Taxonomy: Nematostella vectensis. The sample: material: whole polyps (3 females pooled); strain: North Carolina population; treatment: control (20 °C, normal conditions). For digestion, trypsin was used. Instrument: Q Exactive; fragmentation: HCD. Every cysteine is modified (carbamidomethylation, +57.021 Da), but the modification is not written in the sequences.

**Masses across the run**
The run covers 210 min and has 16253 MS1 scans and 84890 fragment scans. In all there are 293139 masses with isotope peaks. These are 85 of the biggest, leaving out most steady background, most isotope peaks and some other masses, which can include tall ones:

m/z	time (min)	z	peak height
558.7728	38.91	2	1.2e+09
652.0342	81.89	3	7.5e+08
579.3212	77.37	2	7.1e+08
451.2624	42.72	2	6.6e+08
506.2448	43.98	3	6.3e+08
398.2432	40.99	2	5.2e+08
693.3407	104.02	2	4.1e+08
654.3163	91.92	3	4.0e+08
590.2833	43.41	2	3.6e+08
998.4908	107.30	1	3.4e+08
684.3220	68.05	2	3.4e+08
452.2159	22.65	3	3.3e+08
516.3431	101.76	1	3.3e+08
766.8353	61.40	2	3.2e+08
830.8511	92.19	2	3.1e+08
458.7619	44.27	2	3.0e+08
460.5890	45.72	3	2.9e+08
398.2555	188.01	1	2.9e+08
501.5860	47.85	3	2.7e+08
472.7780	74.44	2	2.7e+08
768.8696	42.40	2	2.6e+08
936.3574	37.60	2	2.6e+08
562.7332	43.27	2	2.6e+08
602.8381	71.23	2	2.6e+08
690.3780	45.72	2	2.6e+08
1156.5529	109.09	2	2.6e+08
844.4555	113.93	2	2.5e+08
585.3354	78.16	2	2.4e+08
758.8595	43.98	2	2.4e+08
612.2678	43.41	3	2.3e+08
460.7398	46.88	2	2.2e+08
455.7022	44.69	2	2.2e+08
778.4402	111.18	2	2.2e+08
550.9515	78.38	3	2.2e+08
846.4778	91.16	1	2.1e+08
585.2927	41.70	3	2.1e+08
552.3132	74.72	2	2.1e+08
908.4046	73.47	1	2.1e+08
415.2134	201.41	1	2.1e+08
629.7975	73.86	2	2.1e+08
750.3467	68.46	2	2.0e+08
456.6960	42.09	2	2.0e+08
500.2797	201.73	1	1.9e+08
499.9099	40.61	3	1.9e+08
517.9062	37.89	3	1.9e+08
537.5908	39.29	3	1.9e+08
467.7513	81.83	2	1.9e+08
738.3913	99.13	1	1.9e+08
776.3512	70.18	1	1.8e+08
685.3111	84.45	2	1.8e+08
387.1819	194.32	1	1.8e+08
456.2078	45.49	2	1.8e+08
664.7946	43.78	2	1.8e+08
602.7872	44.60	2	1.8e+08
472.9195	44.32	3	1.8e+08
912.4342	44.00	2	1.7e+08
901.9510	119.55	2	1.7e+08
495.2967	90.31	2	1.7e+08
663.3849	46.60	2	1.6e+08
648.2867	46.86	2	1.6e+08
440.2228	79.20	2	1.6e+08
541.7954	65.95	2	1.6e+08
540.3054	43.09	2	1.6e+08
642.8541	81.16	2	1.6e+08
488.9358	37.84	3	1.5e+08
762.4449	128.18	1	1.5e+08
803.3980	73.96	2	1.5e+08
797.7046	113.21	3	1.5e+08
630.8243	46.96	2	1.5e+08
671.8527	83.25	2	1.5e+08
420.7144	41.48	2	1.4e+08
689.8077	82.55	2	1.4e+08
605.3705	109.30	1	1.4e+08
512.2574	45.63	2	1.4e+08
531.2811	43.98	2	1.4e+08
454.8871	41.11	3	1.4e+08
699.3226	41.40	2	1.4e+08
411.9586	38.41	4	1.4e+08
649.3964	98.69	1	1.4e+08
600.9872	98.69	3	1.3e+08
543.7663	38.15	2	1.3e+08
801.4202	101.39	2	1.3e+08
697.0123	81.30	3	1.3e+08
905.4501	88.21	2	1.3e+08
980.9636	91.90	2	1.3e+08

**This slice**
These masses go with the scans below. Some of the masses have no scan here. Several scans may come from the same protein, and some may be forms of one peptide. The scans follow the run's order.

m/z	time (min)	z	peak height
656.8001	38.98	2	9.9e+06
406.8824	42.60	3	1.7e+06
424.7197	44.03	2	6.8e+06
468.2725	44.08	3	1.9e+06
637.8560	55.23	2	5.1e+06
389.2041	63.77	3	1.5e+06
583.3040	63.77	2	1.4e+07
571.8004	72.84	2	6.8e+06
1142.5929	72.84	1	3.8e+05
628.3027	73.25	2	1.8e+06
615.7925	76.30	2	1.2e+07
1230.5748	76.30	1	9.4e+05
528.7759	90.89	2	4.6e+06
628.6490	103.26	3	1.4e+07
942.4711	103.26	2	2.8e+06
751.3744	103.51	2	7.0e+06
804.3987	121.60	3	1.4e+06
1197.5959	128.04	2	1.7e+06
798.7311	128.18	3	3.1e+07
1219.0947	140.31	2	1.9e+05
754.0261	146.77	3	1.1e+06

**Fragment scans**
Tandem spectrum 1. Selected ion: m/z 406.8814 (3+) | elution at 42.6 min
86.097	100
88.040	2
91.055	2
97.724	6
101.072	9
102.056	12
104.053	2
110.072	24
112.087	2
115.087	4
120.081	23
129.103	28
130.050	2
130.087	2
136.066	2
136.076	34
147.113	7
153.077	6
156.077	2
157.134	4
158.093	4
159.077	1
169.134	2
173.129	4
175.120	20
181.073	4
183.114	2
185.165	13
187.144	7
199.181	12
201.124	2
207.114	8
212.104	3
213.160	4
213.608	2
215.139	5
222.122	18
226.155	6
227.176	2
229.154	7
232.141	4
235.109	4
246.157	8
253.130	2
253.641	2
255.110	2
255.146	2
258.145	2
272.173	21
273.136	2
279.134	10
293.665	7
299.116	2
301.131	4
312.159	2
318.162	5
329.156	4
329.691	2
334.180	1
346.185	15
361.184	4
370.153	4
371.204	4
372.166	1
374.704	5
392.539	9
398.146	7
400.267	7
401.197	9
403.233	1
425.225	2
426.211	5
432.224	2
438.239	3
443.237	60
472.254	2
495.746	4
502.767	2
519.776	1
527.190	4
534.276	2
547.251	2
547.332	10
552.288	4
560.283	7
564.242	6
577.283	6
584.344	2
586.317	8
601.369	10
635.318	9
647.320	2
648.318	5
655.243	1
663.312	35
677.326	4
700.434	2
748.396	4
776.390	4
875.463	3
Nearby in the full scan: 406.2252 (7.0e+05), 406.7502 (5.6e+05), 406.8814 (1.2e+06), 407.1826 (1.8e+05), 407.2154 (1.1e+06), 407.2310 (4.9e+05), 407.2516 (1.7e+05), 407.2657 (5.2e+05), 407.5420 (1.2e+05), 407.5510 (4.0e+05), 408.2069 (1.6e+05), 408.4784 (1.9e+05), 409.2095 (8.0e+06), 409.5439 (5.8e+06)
Suggested sequence: VDRYELPNGR
Conf.: 99%
Runners-up: none found
From: Adenosylhomocysteinase (NEMVEDRAFT_v1g234207, A7RME1)
Annotation: 175.120 = y(1); 232.141 = y(2); 346.185 = y(3); 443.237 = y(4); 222.122 = y(4)++; 502.767 = y(8)++; 560.283 = y(9)++; 371.204 = b(3); 663.312 = b(5); 776.390 = b(6); 158.093 = y(1)-NH3; 329.156 = y(3)-NH3; 425.225 = y(4)-H2O; 426.211 = y(4)-NH3; 213.608 = y(4)-NH3++; 334.180 = y(6)-H2O++; 635.318 = a(5); 212.104 = int. PN; 564.242 = int. DRYE; 86.097 = immonium L/I; 88.040 = immonium D; 102.056 = immonium E; 112.087 = immonium R-NH3; 136.076 = immonium Y

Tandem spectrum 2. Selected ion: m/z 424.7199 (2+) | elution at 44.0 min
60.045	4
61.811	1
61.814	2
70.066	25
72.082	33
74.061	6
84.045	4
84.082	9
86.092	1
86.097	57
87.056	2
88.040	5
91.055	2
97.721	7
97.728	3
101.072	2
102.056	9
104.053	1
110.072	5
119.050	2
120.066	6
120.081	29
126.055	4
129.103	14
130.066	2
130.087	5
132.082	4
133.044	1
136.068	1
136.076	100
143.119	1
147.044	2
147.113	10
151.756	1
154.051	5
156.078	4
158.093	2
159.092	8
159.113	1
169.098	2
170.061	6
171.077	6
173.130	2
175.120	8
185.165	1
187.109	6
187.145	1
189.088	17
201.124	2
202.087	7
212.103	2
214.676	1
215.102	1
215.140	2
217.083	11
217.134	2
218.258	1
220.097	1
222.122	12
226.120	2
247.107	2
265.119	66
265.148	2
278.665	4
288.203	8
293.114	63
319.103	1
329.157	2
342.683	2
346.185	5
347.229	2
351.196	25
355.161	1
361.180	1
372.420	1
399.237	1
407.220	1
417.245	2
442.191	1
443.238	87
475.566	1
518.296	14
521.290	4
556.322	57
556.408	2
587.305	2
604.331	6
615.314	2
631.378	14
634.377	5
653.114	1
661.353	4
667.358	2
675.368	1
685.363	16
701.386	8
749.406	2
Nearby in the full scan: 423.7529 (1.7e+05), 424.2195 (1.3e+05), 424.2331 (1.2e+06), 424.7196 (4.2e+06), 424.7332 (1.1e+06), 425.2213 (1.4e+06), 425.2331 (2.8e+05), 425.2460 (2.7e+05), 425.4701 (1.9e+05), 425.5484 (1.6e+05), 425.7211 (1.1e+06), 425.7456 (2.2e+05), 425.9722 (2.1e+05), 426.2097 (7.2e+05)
Compared with scan 1, this peptide measures about 370.20 Da lighter. Recurring here: scan 1's y(1), y(3), y(4) and y(4)++. Shifted by that mass: scan 1's b(5) to 293.114 (b(2) here).
Suggested sequence: YELPNGR
Conf.: 95%
Runners-up: none found
From: Adenosylhomocysteinase (NEMVEDRAFT_v1g234207, A7RME1)
Annotation: 175.120 = y(1); 346.185 = y(3); 443.238 = y(4); 222.122 = y(4)++; 556.322 = y(5); 278.665 = y(5)++; 685.363 = y(6); 293.114 = b(2); 158.093 = y(1)-NH3; 329.157 = y(3)-NH3; 667.358 = y(6)-H2O; 265.119 = a(2); 212.103 = int. PN; 70.066 = immonium P; 84.045 = immonium E-H2O; 86.097 = immonium L/I; 87.056 = immonium N; 102.056 = immonium E; 136.076 = immonium Y

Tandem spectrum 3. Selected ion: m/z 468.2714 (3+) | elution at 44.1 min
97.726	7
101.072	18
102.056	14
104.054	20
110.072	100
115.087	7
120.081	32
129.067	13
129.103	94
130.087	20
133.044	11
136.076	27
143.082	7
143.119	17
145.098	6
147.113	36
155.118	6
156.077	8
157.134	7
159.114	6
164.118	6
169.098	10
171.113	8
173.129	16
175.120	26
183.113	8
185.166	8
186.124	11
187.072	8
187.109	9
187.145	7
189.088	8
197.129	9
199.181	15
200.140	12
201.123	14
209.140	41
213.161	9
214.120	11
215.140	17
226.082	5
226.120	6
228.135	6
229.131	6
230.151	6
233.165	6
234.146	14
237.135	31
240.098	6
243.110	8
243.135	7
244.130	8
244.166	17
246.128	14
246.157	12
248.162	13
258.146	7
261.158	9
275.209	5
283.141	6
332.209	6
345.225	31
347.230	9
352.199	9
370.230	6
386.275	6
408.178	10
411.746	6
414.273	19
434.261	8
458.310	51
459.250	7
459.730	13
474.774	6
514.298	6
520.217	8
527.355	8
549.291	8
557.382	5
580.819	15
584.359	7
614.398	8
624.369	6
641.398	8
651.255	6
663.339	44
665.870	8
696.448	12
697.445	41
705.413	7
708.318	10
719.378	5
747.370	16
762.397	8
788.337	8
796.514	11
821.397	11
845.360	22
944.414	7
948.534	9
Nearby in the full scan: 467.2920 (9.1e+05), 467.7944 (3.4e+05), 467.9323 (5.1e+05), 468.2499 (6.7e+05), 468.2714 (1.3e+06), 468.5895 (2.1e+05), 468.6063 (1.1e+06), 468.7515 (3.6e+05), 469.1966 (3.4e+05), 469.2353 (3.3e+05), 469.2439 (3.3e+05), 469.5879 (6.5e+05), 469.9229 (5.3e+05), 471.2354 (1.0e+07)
Suggested sequence: KITAINVNDSVTK
Conf.: 90%
Runners-up: none found
From: Adenosylhomocysteinase (NEMVEDRAFT_v1g234207, A7RME1)
Annotation: 147.113 = y(1); 248.162 = y(2); 347.230 = y(3); 434.261 = y(4); 549.291 = y(5); 663.339 = y(6); 762.397 = y(7); 414.273 = b(4); 527.355 = b(5); 641.398 = b(6); 129.103 = y(1)-H2O; 130.087 = y(1)-NH3; 230.151 = y(2)-H2O; 624.369 = b(6)-NH3; 386.275 = a(4)

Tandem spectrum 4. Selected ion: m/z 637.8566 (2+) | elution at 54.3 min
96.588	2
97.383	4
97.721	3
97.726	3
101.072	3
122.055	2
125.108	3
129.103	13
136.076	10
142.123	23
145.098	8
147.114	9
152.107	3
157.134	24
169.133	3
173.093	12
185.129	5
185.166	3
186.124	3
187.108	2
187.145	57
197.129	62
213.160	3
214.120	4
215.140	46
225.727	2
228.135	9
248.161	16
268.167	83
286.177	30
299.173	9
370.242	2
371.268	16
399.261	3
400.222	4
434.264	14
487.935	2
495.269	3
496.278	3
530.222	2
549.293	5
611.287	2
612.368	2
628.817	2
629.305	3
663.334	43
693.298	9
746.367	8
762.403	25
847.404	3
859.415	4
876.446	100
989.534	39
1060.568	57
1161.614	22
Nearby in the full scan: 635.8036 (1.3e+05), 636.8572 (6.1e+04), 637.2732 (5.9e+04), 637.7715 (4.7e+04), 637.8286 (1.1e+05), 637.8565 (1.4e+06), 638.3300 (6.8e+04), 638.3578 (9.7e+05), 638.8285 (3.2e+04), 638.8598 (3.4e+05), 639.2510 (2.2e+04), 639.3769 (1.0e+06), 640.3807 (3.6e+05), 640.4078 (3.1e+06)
Compared with scan 3, this peptide measures about 128.09 Da lighter. Shared peaks include that scan's y(1), y(2), y(4), y(5), y(6) and y(7). Shifted by that mass: that scan's b(4) to 286.177 (b(3) here), b(5) to 399.261 (b(4) here).
Suggested sequence: ITAINVNDSVTK
Conf.: 99%
Runners-up: none found
From: Adenosylhomocysteinase (NEMVEDRAFT_v1g234207, A7RME1)
Annotation: 147.114 = y(1); 248.161 = y(2); 434.264 = y(4); 549.293 = y(5); 663.334 = y(6); 762.403 = y(7); 876.446 = y(8); 989.534 = y(9); 495.269 = y(9)++; 1060.568 = y(10); 1161.614 = y(11); 215.140 = b(2); 286.177 = b(3); 399.261 = b(4); 612.368 = b(6); 129.103 = y(1)-H2O; 859.415 = y(8)-NH3; 197.129 = b(2)-H2O; 268.167 = b(3)-H2O; 496.278 = b(5)-NH3; 187.145 = a(2); 371.268 = a(4); 145.098 = int. TA-CO; 157.134 = int. AI-CO; 173.093 = int. TA; 185.129 = int. AI; 186.124 = int. NV-CO; 187.108 = int. SV; 214.120 = int. NV; 228.135 = int. IN; 299.173 = int. AIN; 400.222 = int. TAIN

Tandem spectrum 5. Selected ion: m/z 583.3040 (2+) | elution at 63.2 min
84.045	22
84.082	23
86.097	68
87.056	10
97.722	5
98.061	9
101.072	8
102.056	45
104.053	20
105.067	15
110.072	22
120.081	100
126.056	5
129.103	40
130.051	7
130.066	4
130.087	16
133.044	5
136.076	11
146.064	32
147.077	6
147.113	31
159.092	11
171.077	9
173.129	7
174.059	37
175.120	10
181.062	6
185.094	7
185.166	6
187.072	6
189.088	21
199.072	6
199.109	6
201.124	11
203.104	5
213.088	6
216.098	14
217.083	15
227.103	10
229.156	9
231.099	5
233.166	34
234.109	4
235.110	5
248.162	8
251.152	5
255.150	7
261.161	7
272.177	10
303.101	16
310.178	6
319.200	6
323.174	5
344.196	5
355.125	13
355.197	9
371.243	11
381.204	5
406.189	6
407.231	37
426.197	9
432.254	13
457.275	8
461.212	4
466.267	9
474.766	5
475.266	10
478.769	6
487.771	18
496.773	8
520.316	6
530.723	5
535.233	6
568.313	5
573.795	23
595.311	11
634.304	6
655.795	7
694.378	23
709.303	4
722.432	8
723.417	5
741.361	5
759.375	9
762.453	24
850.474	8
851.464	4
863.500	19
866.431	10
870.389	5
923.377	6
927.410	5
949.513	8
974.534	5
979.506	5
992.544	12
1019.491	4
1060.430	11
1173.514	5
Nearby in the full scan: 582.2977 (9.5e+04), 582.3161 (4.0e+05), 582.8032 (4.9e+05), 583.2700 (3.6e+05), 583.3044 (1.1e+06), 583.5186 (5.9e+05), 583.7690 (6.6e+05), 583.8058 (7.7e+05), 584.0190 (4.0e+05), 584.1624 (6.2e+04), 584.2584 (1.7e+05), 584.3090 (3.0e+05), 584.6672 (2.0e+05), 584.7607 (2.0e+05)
Suggested sequence: (+42.01)-METGGKLPYK
Conf.: 99%
Runners-up: none found
From: Adenosylhomocysteinase (NEMVEDRAFT_v1g234207, A7RME1)
Annotation: 147.113 = y(1); 310.178 = y(2); 407.231 = y(3); 520.316 = y(4); 762.453 = y(7); 863.500 = y(8); 432.254 = y(8)++; 992.544 = y(9); 496.773 = y(9)++; 174.059 = b(1); 303.101 = b(2); 759.375 = b(7); 1019.491 = b(9); 129.103 = y(1)-H2O; 130.087 = y(1)-NH3; 974.534 = y(9)-H2O; 487.771 = y(9)-H2O++; 741.361 = b(7)-H2O; 146.064 = a(1); 216.098 = int. TGG; 344.196 = int. TGGK; 84.045 = immonium E-H2O; 84.082 = immonium K-NH3; 86.097 = immonium L/I; 102.056 = immonium E; 104.053 = immonium M; 136.076 = immonium Y
Likely also present: FLSENSDNIHIHCEVEACR/4 at m/z 583.27, with 175.120 = y(1); 261.161 = b(2); 406.189 = y(3); 535.233 = y(4); 634.304 = y(5); 923.377 = y(7); 1060.430 = y(8); 1173.514 = y(9)

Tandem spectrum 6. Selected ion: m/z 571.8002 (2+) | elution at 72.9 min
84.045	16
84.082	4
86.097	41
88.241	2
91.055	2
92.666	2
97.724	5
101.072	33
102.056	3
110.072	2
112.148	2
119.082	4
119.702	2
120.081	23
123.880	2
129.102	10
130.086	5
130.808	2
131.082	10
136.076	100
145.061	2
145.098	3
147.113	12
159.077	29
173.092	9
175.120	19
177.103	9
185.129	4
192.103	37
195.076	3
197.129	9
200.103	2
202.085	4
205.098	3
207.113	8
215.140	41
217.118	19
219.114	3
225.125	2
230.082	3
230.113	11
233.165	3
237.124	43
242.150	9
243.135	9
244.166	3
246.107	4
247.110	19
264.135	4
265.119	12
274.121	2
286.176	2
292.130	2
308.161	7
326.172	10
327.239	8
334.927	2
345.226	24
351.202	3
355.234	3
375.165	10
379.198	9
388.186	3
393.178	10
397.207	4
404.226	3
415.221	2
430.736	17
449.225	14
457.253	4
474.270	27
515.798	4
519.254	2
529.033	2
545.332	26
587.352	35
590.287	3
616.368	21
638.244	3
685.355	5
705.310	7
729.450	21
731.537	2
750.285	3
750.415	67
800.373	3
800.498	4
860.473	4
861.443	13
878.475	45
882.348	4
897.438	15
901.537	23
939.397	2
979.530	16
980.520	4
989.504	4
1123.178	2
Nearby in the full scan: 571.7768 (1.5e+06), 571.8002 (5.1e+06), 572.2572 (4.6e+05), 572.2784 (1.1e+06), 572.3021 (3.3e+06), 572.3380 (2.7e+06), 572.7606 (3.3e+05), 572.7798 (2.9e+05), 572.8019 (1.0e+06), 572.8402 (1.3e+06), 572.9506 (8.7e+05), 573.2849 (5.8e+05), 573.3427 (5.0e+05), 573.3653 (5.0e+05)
Suggested sequence: YTQYLEGIR
Conf.: 99%
Runners-up: none found
From: Adenosylhomocysteinase (NEMVEDRAFT_v1g234207, A7RME1)
Annotation: 175.120 = y(1); 345.226 = y(3); 474.270 = y(4); 587.352 = y(5); 750.415 = y(6); 878.475 = y(7); 979.530 = y(8); 265.119 = b(2); 393.178 = b(3); 860.473 = y(7)-H2O; 861.443 = y(7)-NH3; 430.736 = y(7)-H2O++; 247.110 = b(2)-H2O; 375.165 = b(3)-H2O; 237.124 = a(2); 215.140 = int. LE-CO; 225.125 = int. LE-H2O; 230.113 = int. TQ; 243.135 = int. LE; 264.135 = int. QY-CO; 292.130 = int. QY; 84.045 = immonium E-H2O; 86.097 = immonium L/I; 101.072 = immonium Q; 102.056 = immonium E; 136.076 = immonium Y

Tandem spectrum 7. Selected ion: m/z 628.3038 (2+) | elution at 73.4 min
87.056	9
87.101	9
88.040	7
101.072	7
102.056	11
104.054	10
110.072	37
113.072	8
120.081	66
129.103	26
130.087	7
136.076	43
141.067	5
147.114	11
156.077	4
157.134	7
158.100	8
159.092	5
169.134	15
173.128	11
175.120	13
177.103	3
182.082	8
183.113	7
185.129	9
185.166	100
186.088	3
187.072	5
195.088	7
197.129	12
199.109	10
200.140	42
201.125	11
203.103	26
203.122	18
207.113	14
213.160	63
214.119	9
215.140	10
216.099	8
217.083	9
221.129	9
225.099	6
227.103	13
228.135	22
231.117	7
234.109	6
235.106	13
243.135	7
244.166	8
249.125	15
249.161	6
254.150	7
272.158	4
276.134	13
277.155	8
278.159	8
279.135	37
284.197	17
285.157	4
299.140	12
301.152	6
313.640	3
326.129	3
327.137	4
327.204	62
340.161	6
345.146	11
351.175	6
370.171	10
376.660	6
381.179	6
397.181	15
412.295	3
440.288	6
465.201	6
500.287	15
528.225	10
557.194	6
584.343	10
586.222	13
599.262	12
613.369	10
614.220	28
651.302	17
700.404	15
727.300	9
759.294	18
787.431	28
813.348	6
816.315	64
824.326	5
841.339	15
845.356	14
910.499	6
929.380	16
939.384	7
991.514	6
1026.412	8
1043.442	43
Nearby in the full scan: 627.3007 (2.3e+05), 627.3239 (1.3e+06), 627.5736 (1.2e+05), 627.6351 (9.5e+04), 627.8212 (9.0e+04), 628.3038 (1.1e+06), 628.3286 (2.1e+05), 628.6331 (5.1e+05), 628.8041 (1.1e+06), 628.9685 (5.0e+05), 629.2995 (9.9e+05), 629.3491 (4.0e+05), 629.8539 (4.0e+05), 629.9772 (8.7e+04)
Suggested sequence: LVNLGCAMGHPS
Conf.: 99%
Runners-up: none found
From: Adenosylhomocysteinase (NEMVEDRAFT_v1g234207, A7RME1)
Annotation: 203.103 = y(2); 340.161 = y(3); 397.181 = y(4); 528.225 = y(5); 599.262 = y(6); 759.294 = y(7); 816.315 = y(8); 465.201 = y(9)++; 1043.442 = y(10); 213.160 = b(2); 327.204 = b(3); 440.288 = b(4); 88.040 = y(1)-H2O; 1026.412 = y(10)-NH3; 185.166 = a(2); 412.295 = a(4); 285.157 = int. NLG; 326.129 = int. MGH; 87.056 = immonium N; 104.054 = immonium M; 110.072 = immonium H

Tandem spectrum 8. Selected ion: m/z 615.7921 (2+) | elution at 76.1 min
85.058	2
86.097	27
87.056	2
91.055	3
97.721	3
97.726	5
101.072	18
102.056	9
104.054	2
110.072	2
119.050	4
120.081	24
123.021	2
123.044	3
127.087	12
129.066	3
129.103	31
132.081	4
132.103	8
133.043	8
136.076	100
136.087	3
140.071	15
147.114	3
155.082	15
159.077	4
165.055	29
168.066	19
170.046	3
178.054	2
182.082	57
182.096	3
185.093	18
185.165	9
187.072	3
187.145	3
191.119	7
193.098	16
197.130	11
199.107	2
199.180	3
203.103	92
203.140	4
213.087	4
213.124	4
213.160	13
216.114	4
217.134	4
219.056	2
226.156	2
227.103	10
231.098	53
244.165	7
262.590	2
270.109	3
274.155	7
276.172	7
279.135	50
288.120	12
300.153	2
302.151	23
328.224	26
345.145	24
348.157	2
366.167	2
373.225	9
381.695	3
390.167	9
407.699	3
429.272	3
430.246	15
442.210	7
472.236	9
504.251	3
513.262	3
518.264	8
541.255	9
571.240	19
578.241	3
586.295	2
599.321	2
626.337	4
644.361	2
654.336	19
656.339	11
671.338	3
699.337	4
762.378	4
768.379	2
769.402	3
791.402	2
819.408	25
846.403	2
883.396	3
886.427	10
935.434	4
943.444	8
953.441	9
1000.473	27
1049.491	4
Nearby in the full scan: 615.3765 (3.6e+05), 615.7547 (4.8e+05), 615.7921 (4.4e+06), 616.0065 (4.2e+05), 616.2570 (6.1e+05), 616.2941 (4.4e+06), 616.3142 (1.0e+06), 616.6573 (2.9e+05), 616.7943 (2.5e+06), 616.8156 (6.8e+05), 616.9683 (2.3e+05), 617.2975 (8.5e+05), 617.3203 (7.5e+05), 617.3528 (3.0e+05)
Suggested sequence: TEGPFKPEYY
Conf.: 99%
Runners-up: none found
From: Adenosylhomocysteinase (NEMVEDRAFT_v1g234207, A7RME1)
Annotation: 182.082 = y(1); 345.145 = y(2); 571.240 = y(4); 699.337 = y(5); 846.403 = y(6); 943.444 = y(7); 472.236 = y(7)++; 1000.473 = y(8); 231.098 = b(2); 288.120 = b(3); 886.427 = b(8); 1049.491 = b(9); 213.087 = b(2)-H2O; 270.109 = b(3)-H2O; 203.103 = a(2); 127.087 = int. GP-CO; 155.082 = int. GP; 159.077 = int. EG-CO; 187.072 = int. EG; 199.107 = int. PE-CO; 226.156 = int. KP; 227.103 = int. PE; 276.172 = int. FK; 302.151 = int. GPF; 373.225 = int. PFK; 390.167 = int. PEY; 430.246 = int. GPFK; 518.264 = int. KPEY; 599.321 = int. PFKPE; 762.378 = int. PFKPEY; 102.056 = immonium E; 120.081 = immonium F; 136.076 = immonium Y

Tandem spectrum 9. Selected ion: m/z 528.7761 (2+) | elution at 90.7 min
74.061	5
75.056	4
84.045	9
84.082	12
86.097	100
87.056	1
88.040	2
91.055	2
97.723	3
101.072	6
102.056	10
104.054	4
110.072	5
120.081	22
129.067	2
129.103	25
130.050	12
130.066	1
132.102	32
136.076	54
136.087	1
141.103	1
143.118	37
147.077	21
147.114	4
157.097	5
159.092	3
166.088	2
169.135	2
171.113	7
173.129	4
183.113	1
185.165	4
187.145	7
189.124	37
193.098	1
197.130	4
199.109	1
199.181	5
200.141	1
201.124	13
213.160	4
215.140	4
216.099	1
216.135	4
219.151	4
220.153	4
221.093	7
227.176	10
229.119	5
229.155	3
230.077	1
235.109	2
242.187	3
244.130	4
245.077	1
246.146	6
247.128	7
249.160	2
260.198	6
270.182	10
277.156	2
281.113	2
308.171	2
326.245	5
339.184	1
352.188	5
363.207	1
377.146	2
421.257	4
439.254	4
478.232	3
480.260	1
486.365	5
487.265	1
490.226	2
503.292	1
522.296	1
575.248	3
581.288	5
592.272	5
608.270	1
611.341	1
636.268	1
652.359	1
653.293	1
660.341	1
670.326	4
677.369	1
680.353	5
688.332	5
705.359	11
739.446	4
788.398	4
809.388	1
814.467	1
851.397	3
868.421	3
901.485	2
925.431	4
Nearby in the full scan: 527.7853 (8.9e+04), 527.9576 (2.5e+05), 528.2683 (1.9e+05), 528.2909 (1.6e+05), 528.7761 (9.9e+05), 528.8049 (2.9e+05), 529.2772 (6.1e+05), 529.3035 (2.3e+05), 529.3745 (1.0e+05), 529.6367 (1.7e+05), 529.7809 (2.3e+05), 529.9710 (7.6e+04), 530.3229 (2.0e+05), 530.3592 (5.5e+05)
Suggested sequence: SKFDNLYGI
Conf.: 99%
Runners-up: none found
From: Adenosylhomocysteinase (NEMVEDRAFT_v1g234207, A7RME1)
Annotation: 132.102 = y(1); 189.124 = y(2); 352.188 = y(3); 216.135 = b(2); 363.207 = b(3); 478.232 = b(4); 592.272 = b(5); 705.359 = b(6); 868.421 = b(7); 171.113 = y(2)-H2O; 199.109 = b(2)-NH3; 575.248 = b(5)-NH3; 688.332 = b(6)-NH3; 851.397 = b(7)-NH3; 677.369 = a(6); 193.098 = int. YG-CO; 221.093 = int. YG; 230.077 = int. DN; 249.160 = int. LY-CO; 277.156 = int. LY; 377.146 = int. FDN; 84.082 = immonium K-NH3; 86.097 = immonium L/I; 87.056 = immonium N; 88.040 = immonium D; 120.081 = immonium F; 136.076 = immonium Y

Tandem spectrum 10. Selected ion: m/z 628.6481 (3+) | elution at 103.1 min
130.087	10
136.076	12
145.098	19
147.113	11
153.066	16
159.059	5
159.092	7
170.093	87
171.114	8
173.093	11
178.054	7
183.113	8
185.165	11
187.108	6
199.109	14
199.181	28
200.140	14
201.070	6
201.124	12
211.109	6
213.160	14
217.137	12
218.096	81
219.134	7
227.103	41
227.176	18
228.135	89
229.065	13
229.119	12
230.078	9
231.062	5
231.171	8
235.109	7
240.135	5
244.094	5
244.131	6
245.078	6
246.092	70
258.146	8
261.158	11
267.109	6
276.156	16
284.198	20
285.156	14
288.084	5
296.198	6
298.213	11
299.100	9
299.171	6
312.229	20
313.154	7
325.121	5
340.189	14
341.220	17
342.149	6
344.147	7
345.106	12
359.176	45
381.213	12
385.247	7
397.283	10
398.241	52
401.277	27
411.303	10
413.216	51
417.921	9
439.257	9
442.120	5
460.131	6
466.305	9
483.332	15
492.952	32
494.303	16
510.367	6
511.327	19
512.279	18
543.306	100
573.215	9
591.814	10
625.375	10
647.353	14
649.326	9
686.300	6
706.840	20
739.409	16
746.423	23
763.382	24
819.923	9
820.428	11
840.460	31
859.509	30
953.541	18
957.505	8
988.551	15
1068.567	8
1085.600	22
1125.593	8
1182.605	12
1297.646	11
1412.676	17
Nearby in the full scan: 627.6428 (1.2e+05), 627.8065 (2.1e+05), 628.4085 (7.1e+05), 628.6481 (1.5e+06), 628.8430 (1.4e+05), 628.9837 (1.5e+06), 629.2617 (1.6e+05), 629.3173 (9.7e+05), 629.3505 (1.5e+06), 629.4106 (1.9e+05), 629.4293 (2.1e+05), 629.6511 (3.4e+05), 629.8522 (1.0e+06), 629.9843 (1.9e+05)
Suggested sequence: NMILDDGGDLTNLVHEK
Conf.: 99%
Runners-up: none found
From: Adenosylhomocysteinase (NEMVEDRAFT_v1g234207, A7RME1)
Annotation: 147.113 = y(1); 276.156 = y(2); 413.216 = y(3); 512.279 = y(4); 625.375 = y(5); 739.409 = y(6); 840.460 = y(7); 953.541 = y(8); 1068.567 = y(9); 1125.593 = y(10); 1182.605 = y(11); 591.814 = y(11)++; 1297.646 = y(12); 649.326 = y(12)++; 1412.676 = y(13); 706.840 = y(13)++; 763.382 = y(14)++; 819.923 = y(15)++; 246.092 = b(2); 359.176 = b(3); 130.087 = y(1)-NH3; 258.146 = y(2)-H2O; 229.065 = b(2)-NH3; 342.149 = b(3)-NH3; 218.096 = a(2); 230.078 = int. DGG; 288.084 = int. DDG; 344.147 = int. LDD; 345.106 = int. DDGG; 820.428 = y(15)++ 13C

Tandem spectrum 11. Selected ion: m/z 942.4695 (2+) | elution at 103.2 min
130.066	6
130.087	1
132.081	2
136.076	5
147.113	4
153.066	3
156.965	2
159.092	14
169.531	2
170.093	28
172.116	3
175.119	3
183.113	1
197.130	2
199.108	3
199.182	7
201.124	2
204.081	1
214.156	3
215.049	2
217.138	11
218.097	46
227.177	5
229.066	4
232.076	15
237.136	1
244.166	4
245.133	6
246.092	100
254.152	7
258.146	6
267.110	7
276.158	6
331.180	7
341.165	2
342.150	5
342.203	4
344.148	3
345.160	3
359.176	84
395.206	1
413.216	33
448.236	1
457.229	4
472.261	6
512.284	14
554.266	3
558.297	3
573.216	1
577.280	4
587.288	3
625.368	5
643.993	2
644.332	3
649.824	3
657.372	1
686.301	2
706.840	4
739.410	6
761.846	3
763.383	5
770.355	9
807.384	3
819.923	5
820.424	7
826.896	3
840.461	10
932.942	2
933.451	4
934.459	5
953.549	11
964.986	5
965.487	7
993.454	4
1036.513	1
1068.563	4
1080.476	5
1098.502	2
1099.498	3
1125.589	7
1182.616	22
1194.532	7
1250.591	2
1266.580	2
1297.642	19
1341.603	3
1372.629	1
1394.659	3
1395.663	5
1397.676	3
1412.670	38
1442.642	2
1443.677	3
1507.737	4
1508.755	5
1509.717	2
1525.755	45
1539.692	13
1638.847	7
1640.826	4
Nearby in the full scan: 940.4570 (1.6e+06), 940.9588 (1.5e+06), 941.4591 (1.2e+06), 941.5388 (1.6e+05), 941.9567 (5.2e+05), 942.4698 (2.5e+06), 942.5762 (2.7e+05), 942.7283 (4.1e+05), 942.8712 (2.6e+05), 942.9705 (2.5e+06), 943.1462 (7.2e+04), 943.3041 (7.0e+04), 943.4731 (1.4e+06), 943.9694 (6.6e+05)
Same neutral mass as scan 10, in a different charge state and at about the same time. The peaks in common include scan 10's y(9), y(10), y(11), y(12), y(13), y(13)++, y(14)++ and y(15)++.
Suggested sequence: NMILDDGGDLTNLVHEK
Conf.: 99%
Runners-up: none found
From: Adenosylhomocysteinase (NEMVEDRAFT_v1g234207, A7RME1)
Annotation: 147.113 = y(1); 276.158 = y(2); 413.216 = y(3); 512.284 = y(4); 625.368 = y(5); 739.410 = y(6); 840.461 = y(7); 953.549 = y(8); 1068.563 = y(9); 1125.589 = y(10); 1182.616 = y(11); 1297.642 = y(12); 1412.670 = y(13); 706.840 = y(13)++; 1525.755 = y(14); 763.383 = y(14)++; 1638.847 = y(15); 819.923 = y(15)++; 246.092 = b(2); 359.176 = b(3); 472.261 = b(4); 587.288 = b(5); 130.087 = y(1)-NH3; 258.146 = y(2)-H2O; 395.206 = y(3)-H2O; 1394.659 = y(13)-H2O; 1507.737 = y(14)-H2O; 229.066 = b(2)-NH3; 341.165 = b(3)-H2O; 342.150 = b(3)-NH3; 218.097 = a(2); 331.180 = a(3); 199.182 = int. IL-CO; 217.138 = int. MI-CO; 227.177 = int. IL; 237.136 = int. VH; 245.133 = int. MI; 267.110 = int. HE; 342.203 = int. ILD; 344.148 = int. LDD; 457.229 = int. ILDD; 820.424 = y(15)++ 13C; 1395.663 = y(13)-H2O 13C

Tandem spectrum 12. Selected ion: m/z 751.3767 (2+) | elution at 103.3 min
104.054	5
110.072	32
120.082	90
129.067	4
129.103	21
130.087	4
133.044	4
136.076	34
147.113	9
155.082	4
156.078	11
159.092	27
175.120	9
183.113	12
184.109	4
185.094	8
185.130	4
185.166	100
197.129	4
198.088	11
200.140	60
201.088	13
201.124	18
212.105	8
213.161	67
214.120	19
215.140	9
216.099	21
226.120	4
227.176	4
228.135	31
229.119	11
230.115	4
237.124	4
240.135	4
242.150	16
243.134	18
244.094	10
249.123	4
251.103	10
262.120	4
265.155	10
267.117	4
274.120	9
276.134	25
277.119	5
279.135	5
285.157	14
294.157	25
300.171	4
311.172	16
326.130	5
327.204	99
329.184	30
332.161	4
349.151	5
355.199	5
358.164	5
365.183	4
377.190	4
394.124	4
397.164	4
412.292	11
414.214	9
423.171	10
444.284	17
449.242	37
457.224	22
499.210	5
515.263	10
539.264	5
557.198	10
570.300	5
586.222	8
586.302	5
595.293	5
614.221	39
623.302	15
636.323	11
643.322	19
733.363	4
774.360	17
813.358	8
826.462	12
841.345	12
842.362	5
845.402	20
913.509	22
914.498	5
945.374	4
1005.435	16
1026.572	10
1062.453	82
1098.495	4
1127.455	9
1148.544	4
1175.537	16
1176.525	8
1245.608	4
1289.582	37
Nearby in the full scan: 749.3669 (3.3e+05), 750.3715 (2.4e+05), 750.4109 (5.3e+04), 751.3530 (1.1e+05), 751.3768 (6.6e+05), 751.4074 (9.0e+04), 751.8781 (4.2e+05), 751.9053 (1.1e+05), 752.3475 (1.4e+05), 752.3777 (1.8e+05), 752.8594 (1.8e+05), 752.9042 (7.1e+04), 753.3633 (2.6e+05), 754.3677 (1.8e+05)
Relative to scan 7, the neutral mass is about 246.15 Da heavier. Shared peaks include scan 7's b(2) and b(3). Shifted by that mass: that scan's y(2) to 449.242 (y(4) here), y(3) to 586.302 (y(5) here), y(4) to 643.322 (y(6) here), y(5) to 774.360 (y(7) here), y(6) to 845.402 (y(8) here).
Suggested sequence: LVNLGCAMGHPSFV
Conf.: 99%
Runners-up: none found
From: Adenosylhomocysteinase (NEMVEDRAFT_v1g234207, A7RME1)
Annotation: 265.155 = y(2); 449.242 = y(4); 586.302 = y(5); 643.322 = y(6); 774.360 = y(7); 845.402 = y(8); 1005.435 = y(9); 1062.453 = y(10); 1175.537 = y(11); 1289.582 = y(12); 213.161 = b(2); 327.204 = b(3); 185.166 = a(2); 185.094 = int. PS; 200.140 = int. NL-CO; 214.120 = int. VN; 228.135 = int. NL; 285.157 = int. NLG; 326.130 = int. MGH; 332.161 = int. PSF; 397.164 = int. AMGH; 104.054 = immonium M; 110.072 = immonium H; 120.082 = immonium F; 133.044 = immonium C(cam)

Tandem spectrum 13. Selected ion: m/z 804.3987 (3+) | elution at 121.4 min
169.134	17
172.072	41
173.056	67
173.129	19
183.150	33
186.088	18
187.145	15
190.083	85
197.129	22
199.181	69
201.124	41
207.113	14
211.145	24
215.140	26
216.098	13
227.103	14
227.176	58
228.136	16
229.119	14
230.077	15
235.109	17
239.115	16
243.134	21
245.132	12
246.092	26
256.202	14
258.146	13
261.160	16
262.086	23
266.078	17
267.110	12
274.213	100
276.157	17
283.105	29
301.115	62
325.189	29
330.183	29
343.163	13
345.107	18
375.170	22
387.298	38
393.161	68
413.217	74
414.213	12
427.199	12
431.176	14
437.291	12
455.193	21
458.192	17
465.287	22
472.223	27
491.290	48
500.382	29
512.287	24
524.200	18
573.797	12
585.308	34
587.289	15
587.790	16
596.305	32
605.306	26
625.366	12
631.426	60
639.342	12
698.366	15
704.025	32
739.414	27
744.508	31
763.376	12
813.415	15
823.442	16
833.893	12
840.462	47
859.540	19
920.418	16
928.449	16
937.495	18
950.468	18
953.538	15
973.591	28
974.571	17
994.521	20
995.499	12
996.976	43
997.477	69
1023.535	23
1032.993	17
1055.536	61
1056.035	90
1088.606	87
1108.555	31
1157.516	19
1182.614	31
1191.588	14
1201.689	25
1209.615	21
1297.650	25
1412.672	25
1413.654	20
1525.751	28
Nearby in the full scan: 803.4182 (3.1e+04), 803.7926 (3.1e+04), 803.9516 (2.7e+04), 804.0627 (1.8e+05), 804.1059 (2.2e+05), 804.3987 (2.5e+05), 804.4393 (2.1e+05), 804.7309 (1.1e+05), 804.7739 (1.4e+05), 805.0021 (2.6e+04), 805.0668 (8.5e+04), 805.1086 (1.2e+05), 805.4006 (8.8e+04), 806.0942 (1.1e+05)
Suggested sequence: DGQPLNM(+15.99)ILDDGGDLTNLVHEK as its M+1 isotope
Conf.: 98%
Runners-up: none found
From: Adenosylhomocysteinase (NEMVEDRAFT_v1g234207, A7RME1)
Annotation: 276.157 = y(2); 413.217 = y(3); 207.113 = y(3)++; 512.287 = y(4); 625.366 = y(5); 739.414 = y(6); 840.462 = y(7); 953.538 = y(8); 1182.614 = y(11); 1297.650 = y(12); 1412.672 = y(13); 1525.751 = y(14); 763.376 = y(14)++; 950.468 = y(17)++; 1055.536 = y(19)++; 704.025 = y(19)+++; 173.056 = b(2); 301.115 = b(3); 258.146 = y(2)-H2O; 823.442 = y(7)-NH3; 1108.555 = y(10)-NH3; 1023.535 = y(19)-CH4SO++; 283.105 = b(3)-H2O; 230.077 = int. DGG; 325.189 = int. PLN; 343.163 = int. GGDL; 345.107 = int. DDGG; 375.170 = int. LNM(+15.99); 472.223 = int. PLNM(+15.99); 585.308 = int. PLNM(+15.99)I; 1056.035 = y(19)++ 13C

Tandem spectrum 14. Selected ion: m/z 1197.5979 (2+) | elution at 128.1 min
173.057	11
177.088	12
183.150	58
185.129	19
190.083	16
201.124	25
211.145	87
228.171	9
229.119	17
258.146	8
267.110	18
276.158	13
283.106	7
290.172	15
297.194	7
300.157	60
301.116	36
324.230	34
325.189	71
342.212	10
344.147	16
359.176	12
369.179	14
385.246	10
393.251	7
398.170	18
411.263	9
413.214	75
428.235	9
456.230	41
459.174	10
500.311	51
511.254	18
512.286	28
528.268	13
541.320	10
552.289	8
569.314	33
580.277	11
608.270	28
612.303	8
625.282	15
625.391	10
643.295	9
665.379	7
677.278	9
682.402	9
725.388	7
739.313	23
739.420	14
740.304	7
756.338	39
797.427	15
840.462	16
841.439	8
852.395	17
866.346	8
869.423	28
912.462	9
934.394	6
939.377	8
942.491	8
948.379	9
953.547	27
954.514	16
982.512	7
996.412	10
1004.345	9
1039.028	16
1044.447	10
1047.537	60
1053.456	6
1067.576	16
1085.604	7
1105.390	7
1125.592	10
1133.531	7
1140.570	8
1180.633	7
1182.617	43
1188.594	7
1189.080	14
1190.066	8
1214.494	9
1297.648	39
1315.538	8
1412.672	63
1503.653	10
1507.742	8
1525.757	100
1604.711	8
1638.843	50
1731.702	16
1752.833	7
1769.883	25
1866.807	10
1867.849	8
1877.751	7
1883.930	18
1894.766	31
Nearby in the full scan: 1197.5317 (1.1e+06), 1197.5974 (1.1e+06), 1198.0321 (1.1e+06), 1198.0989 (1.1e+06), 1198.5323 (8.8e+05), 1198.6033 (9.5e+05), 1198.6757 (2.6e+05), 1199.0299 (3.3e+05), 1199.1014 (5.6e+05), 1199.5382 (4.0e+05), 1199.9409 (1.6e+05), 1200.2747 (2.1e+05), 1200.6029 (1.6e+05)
Compared with scan 11, the neutral mass is about 510.26 Da heavier. Recurring here: that scan's y(7), y(8), y(10), y(11), y(12), y(13), y(14) and y(15). Moved by the same mass: that scan's b(2) to 756.338 (b(7) here), b(3) to 869.423 (b(8) here), b(4) to 982.512 (b(9) here).
Suggested sequence: DGQPLNMILDDGGDLTNLVHEK
Conf.: 99%
Runners-up: none found
From: Adenosylhomocysteinase (NEMVEDRAFT_v1g234207, A7RME1)
Annotation: 276.158 = y(2); 413.214 = y(3); 512.286 = y(4); 739.420 = y(6); 840.462 = y(7); 953.547 = y(8); 1125.592 = y(10); 1182.617 = y(11); 1297.648 = y(12); 1412.672 = y(13); 1525.757 = y(14); 1638.843 = y(15); 1769.883 = y(16); 1883.930 = y(17); 1047.537 = y(19)++; 173.057 = b(2); 301.116 = b(3); 398.170 = b(4); 511.254 = b(5); 756.338 = b(7); 869.423 = b(8); 982.512 = b(9); 258.146 = y(2)-H2O; 1507.742 = y(14)-H2O; 1039.028 = y(19)-NH3++; 283.106 = b(3)-H2O; 608.270 = b(6)-NH3; 739.313 = b(7)-NH3; 852.395 = b(8)-NH3; 954.514 = a(9); 1188.594 = prec-H2O++; 1189.080 = prec-NH3++; 183.150 = int. PL-CO; 201.124 = int. LD-CO; 211.145 = int. PL; 229.119 = int. LD; 267.110 = int. HE; 325.189 = int. PLN; 344.147 = int. LDD; 359.176 = int. LNM; 456.230 = int. PLNM; 569.314 = int. PLNMI; 682.402 = int. PLNMIL

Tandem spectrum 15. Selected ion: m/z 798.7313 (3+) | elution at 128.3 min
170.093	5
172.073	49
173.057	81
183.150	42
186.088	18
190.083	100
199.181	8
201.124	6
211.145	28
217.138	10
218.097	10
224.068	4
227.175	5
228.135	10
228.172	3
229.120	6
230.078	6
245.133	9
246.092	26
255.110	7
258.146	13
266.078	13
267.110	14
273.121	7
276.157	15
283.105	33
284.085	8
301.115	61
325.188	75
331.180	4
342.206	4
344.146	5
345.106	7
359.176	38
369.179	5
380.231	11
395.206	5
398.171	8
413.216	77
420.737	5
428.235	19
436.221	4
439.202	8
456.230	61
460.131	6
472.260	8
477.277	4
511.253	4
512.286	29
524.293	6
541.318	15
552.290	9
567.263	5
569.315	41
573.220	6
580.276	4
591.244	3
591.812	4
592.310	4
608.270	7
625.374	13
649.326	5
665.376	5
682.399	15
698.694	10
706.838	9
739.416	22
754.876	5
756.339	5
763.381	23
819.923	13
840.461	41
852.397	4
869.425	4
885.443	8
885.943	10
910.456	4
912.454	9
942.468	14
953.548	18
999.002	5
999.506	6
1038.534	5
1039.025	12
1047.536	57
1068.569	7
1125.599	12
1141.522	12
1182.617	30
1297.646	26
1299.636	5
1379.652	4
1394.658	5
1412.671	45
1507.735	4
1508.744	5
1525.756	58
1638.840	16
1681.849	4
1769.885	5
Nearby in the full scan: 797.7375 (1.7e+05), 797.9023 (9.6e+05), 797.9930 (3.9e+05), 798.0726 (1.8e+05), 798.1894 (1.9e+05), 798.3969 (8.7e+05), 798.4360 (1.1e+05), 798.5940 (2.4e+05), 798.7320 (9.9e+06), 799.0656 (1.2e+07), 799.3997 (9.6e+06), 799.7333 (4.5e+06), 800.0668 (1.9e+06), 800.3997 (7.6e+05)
The same neutral mass as scan 14, in a different charge state and at about the same time. Shared peaks include that scan's y(10), y(11), y(12), y(13), y(14), y(15), y(16) and y(19)++.
Suggested sequence: DGQPLNMILDDGGDLTNLVHEK
Conf.: 99%
Runners-up: none found
From: Adenosylhomocysteinase (NEMVEDRAFT_v1g234207, A7RME1)
Annotation: 276.157 = y(2); 413.216 = y(3); 512.286 = y(4); 625.374 = y(5); 739.416 = y(6); 840.461 = y(7); 420.737 = y(7)++; 953.548 = y(8); 477.277 = y(8)++; 1068.569 = y(9); 1125.599 = y(10); 1182.617 = y(11); 591.812 = y(11)++; 1297.646 = y(12); 649.326 = y(12)++; 1412.671 = y(13); 706.838 = y(13)++; 1525.756 = y(14); 763.381 = y(14)++; 1638.840 = y(15); 819.923 = y(15)++; 1769.885 = y(16); 885.443 = y(16)++; 942.468 = y(17)++; 999.002 = y(18)++; 1047.536 = y(19)++; 698.694 = y(19)+++; 173.057 = b(2); 301.115 = b(3); 398.171 = b(4); 511.253 = b(5); 756.339 = b(7); 869.425 = b(8); 258.146 = y(2)-H2O; 395.206 = y(3)-H2O; 1394.658 = y(13)-H2O; 1507.735 = y(14)-H2O; 1508.744 = y(14)-NH3; 754.876 = y(14)-NH3++; 1038.534 = y(19)-H2O++; 1039.025 = y(19)-NH3++; 283.105 = b(3)-H2O; 608.270 = b(6)-NH3; 852.397 = b(8)-NH3; 273.121 = a(3); 183.150 = int. PL-CO; 186.088 = int. GQ; 199.181 = int. IL-CO; 201.124 = int. LD-CO; 211.145 = int. PL; 217.138 = int. MI-CO; 218.097 = int. NM-CO; 227.175 = int. IL; 228.135 = int. LN; 229.120 = int. LD; 230.078 = int. DGG; 245.133 = int. MI; 246.092 = int. NM; 267.110 = int. HE; 325.188 = int. PLN; 342.206 = int. ILD; 344.146 = int. LDD; 345.106 = int. DDGG; 359.176 = int. LNM; 456.230 = int. PLNM; 472.260 = int. LNMI; 569.315 = int. PLNMI; 682.399 = int. PLNMIL; 592.310 = y(11)++ 13C; 885.943 = y(16)++ 13C; 999.506 = y(18)++ 13C

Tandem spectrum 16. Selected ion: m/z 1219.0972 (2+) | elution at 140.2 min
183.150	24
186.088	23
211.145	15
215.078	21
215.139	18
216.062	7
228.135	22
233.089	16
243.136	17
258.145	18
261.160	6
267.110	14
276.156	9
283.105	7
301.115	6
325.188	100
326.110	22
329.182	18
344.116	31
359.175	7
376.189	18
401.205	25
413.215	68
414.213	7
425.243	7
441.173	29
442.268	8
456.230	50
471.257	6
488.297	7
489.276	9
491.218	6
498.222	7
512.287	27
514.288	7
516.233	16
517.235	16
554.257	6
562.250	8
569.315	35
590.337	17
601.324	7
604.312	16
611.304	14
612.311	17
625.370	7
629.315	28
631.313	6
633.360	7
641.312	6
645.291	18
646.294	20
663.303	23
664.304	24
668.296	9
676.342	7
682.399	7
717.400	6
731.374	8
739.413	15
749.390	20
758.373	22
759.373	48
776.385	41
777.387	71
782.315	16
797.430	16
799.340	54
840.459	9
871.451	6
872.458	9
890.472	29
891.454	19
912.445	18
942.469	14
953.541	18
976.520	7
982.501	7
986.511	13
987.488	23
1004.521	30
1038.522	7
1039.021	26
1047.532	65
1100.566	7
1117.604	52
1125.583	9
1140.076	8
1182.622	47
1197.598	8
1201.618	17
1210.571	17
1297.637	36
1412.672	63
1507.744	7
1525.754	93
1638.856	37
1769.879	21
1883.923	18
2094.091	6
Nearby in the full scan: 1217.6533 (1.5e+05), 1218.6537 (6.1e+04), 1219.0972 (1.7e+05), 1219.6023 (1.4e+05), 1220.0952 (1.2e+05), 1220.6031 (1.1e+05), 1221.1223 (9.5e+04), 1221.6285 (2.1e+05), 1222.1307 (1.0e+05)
Against scan 14, this peptide measures about 43.00 Da heavier. The peaks in common include scan 14's y(11), y(12), y(13), y(14), y(15), y(16), y(17) and y(19)++. Moved by the same mass: that scan's b(2) to 216.062, b(3) to 344.116, b(4) to 441.173, b(5) to 554.257, b(7) to 799.340.
Suggested sequence: (+43.01)-DGQPLNMILDDGGDLTNLVHEK
Conf.: 75%
Runners-up: none found
From: Adenosylhomocysteinase (NEMVEDRAFT_v1g234207, A7RME1), if the peptide is right
Annotation: 276.156 = y(2); 413.215 = y(3); 512.287 = y(4); 625.370 = y(5); 739.413 = y(6); 840.459 = y(7); 953.541 = y(8); 1125.583 = y(10); 1182.622 = y(11); 1297.637 = y(12); 1412.672 = y(13); 1525.754 = y(14); 1638.856 = y(15); 1769.879 = y(16); 1883.923 = y(17); 942.469 = y(17)++; 2094.091 = y(19); 1047.532 = y(19)++; 1140.076 = y(21)++; 216.062 = b(2); 344.116 = b(3); 441.173 = b(4); 554.257 = b(5); 668.296 = b(6); 799.340 = b(7); 258.145 = y(2)-H2O; 1507.744 = y(14)-H2O; 1038.522 = y(19)-H2O++; 1039.021 = y(19)-NH3++; 326.110 = b(3)-H2O; 782.315 = b(7)-NH3; 1210.571 = prec-NH3++; 325.188 = int. PLN; 329.182 = int. LTN; 359.175 = int. LNM; 442.268 = int. LTNL; 456.230 = int. PLNM; 569.315 = int. PLNMI; 682.399 = int. PLNMIL

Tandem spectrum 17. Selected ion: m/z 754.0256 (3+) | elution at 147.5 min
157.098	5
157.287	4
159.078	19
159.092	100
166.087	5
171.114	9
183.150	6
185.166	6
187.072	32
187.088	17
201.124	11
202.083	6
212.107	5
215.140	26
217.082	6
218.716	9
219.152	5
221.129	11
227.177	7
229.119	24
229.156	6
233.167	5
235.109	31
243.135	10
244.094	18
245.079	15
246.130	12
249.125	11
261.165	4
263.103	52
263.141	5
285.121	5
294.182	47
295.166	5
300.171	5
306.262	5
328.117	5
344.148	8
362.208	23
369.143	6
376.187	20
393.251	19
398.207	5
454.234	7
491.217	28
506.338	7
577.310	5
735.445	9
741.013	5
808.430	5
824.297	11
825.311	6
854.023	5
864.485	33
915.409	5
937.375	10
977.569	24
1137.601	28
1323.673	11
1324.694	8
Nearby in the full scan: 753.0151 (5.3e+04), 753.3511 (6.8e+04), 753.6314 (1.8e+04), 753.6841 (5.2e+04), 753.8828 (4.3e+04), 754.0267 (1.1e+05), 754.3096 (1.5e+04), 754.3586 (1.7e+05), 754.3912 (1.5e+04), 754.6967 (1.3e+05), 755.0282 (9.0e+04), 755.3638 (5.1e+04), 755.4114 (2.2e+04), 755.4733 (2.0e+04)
Suggested sequence: GETDEEYIWCIEQTLVFK
Conf.: 99%
Runners-up: none found
From: Adenosylhomocysteinase (NEMVEDRAFT_v1g234207, A7RME1)
Annotation: 294.182 = y(2); 393.251 = y(3); 506.338 = y(4); 735.445 = y(6); 864.485 = y(7); 977.569 = y(8); 1137.601 = y(9); 1323.673 = y(10); 187.072 = b(2); 824.297 = b(7); 937.375 = b(8); 159.078 = a(2); 215.140 = int. TL; 217.082 = int. TD; 243.135 = int. IE; 245.079 = int. DE; 300.171 = int. IW; 159.092 = immonium W

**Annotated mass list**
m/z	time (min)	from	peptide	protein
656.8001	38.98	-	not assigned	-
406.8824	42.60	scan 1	VDRYELPNGR	Adenosylhomocysteinase (A7RME1)
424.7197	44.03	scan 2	YELPNGR	Adenosylhomocysteinase (A7RME1)
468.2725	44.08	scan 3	KITAINVNDSVTK	Adenosylhomocysteinase (A7RME1)
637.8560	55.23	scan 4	ITAINVNDSVTK	Adenosylhomocysteinase (A7RME1)
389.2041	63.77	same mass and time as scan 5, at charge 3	(+42.01)-METGGKLPYK	Adenosylhomocysteinase (A7RME1)
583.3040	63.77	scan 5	(+42.01)-METGGKLPYK	Adenosylhomocysteinase (A7RME1)
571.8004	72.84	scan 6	YTQYLEGIR	Adenosylhomocysteinase (A7RME1)
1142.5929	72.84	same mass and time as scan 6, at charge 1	YTQYLEGIR	Adenosylhomocysteinase (A7RME1)
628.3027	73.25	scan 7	LVNLGCAMGHPS	Adenosylhomocysteinase (A7RME1)
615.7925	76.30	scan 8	TEGPFKPEYY	Adenosylhomocysteinase (A7RME1)
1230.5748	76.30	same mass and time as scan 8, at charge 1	TEGPFKPEYY	Adenosylhomocysteinase (A7RME1)
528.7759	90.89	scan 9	SKFDNLYGI	Adenosylhomocysteinase (A7RME1)
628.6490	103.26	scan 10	NMILDDGGDLTNLVHEK	Adenosylhomocysteinase (A7RME1)
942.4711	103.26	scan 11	NMILDDGGDLTNLVHEK	Adenosylhomocysteinase (A7RME1)
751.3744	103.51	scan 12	LVNLGCAMGHPSFV	Adenosylhomocysteinase (A7RME1)
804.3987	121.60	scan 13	DGQPLNM(+15.99)ILDDGGDLTNLVHEK as its M+1 isotope	Adenosylhomocysteinase (A7RME1)
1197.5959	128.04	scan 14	DGQPLNMILDDGGDLTNLVHEK	Adenosylhomocysteinase (A7RME1)
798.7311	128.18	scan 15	DGQPLNMILDDGGDLTNLVHEK	Adenosylhomocysteinase (A7RME1)
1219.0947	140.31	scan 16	(+43.01)-DGQPLNMILDDGGDLTNLVHEK (uncertain)	Adenosylhomocysteinase (A7RME1), if the peptide is right
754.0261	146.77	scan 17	GETDEEYIWCIEQTLVFK	Adenosylhomocysteinase (A7RME1)

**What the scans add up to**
- Scans 1, 2, 3, 4, 5, 6, 7, 8, 9, 10, 11, 12, 13, 14, 15 and 17: 13 peptides of Adenosylhomocysteinase (NEMVEDRAFT_v1g234207, A7RME1). These scans cover residues 1-10, 106-154, 177-198, 327-336, 346-359 and 423-432 of its 434 residues. Scan 16 may belong here too.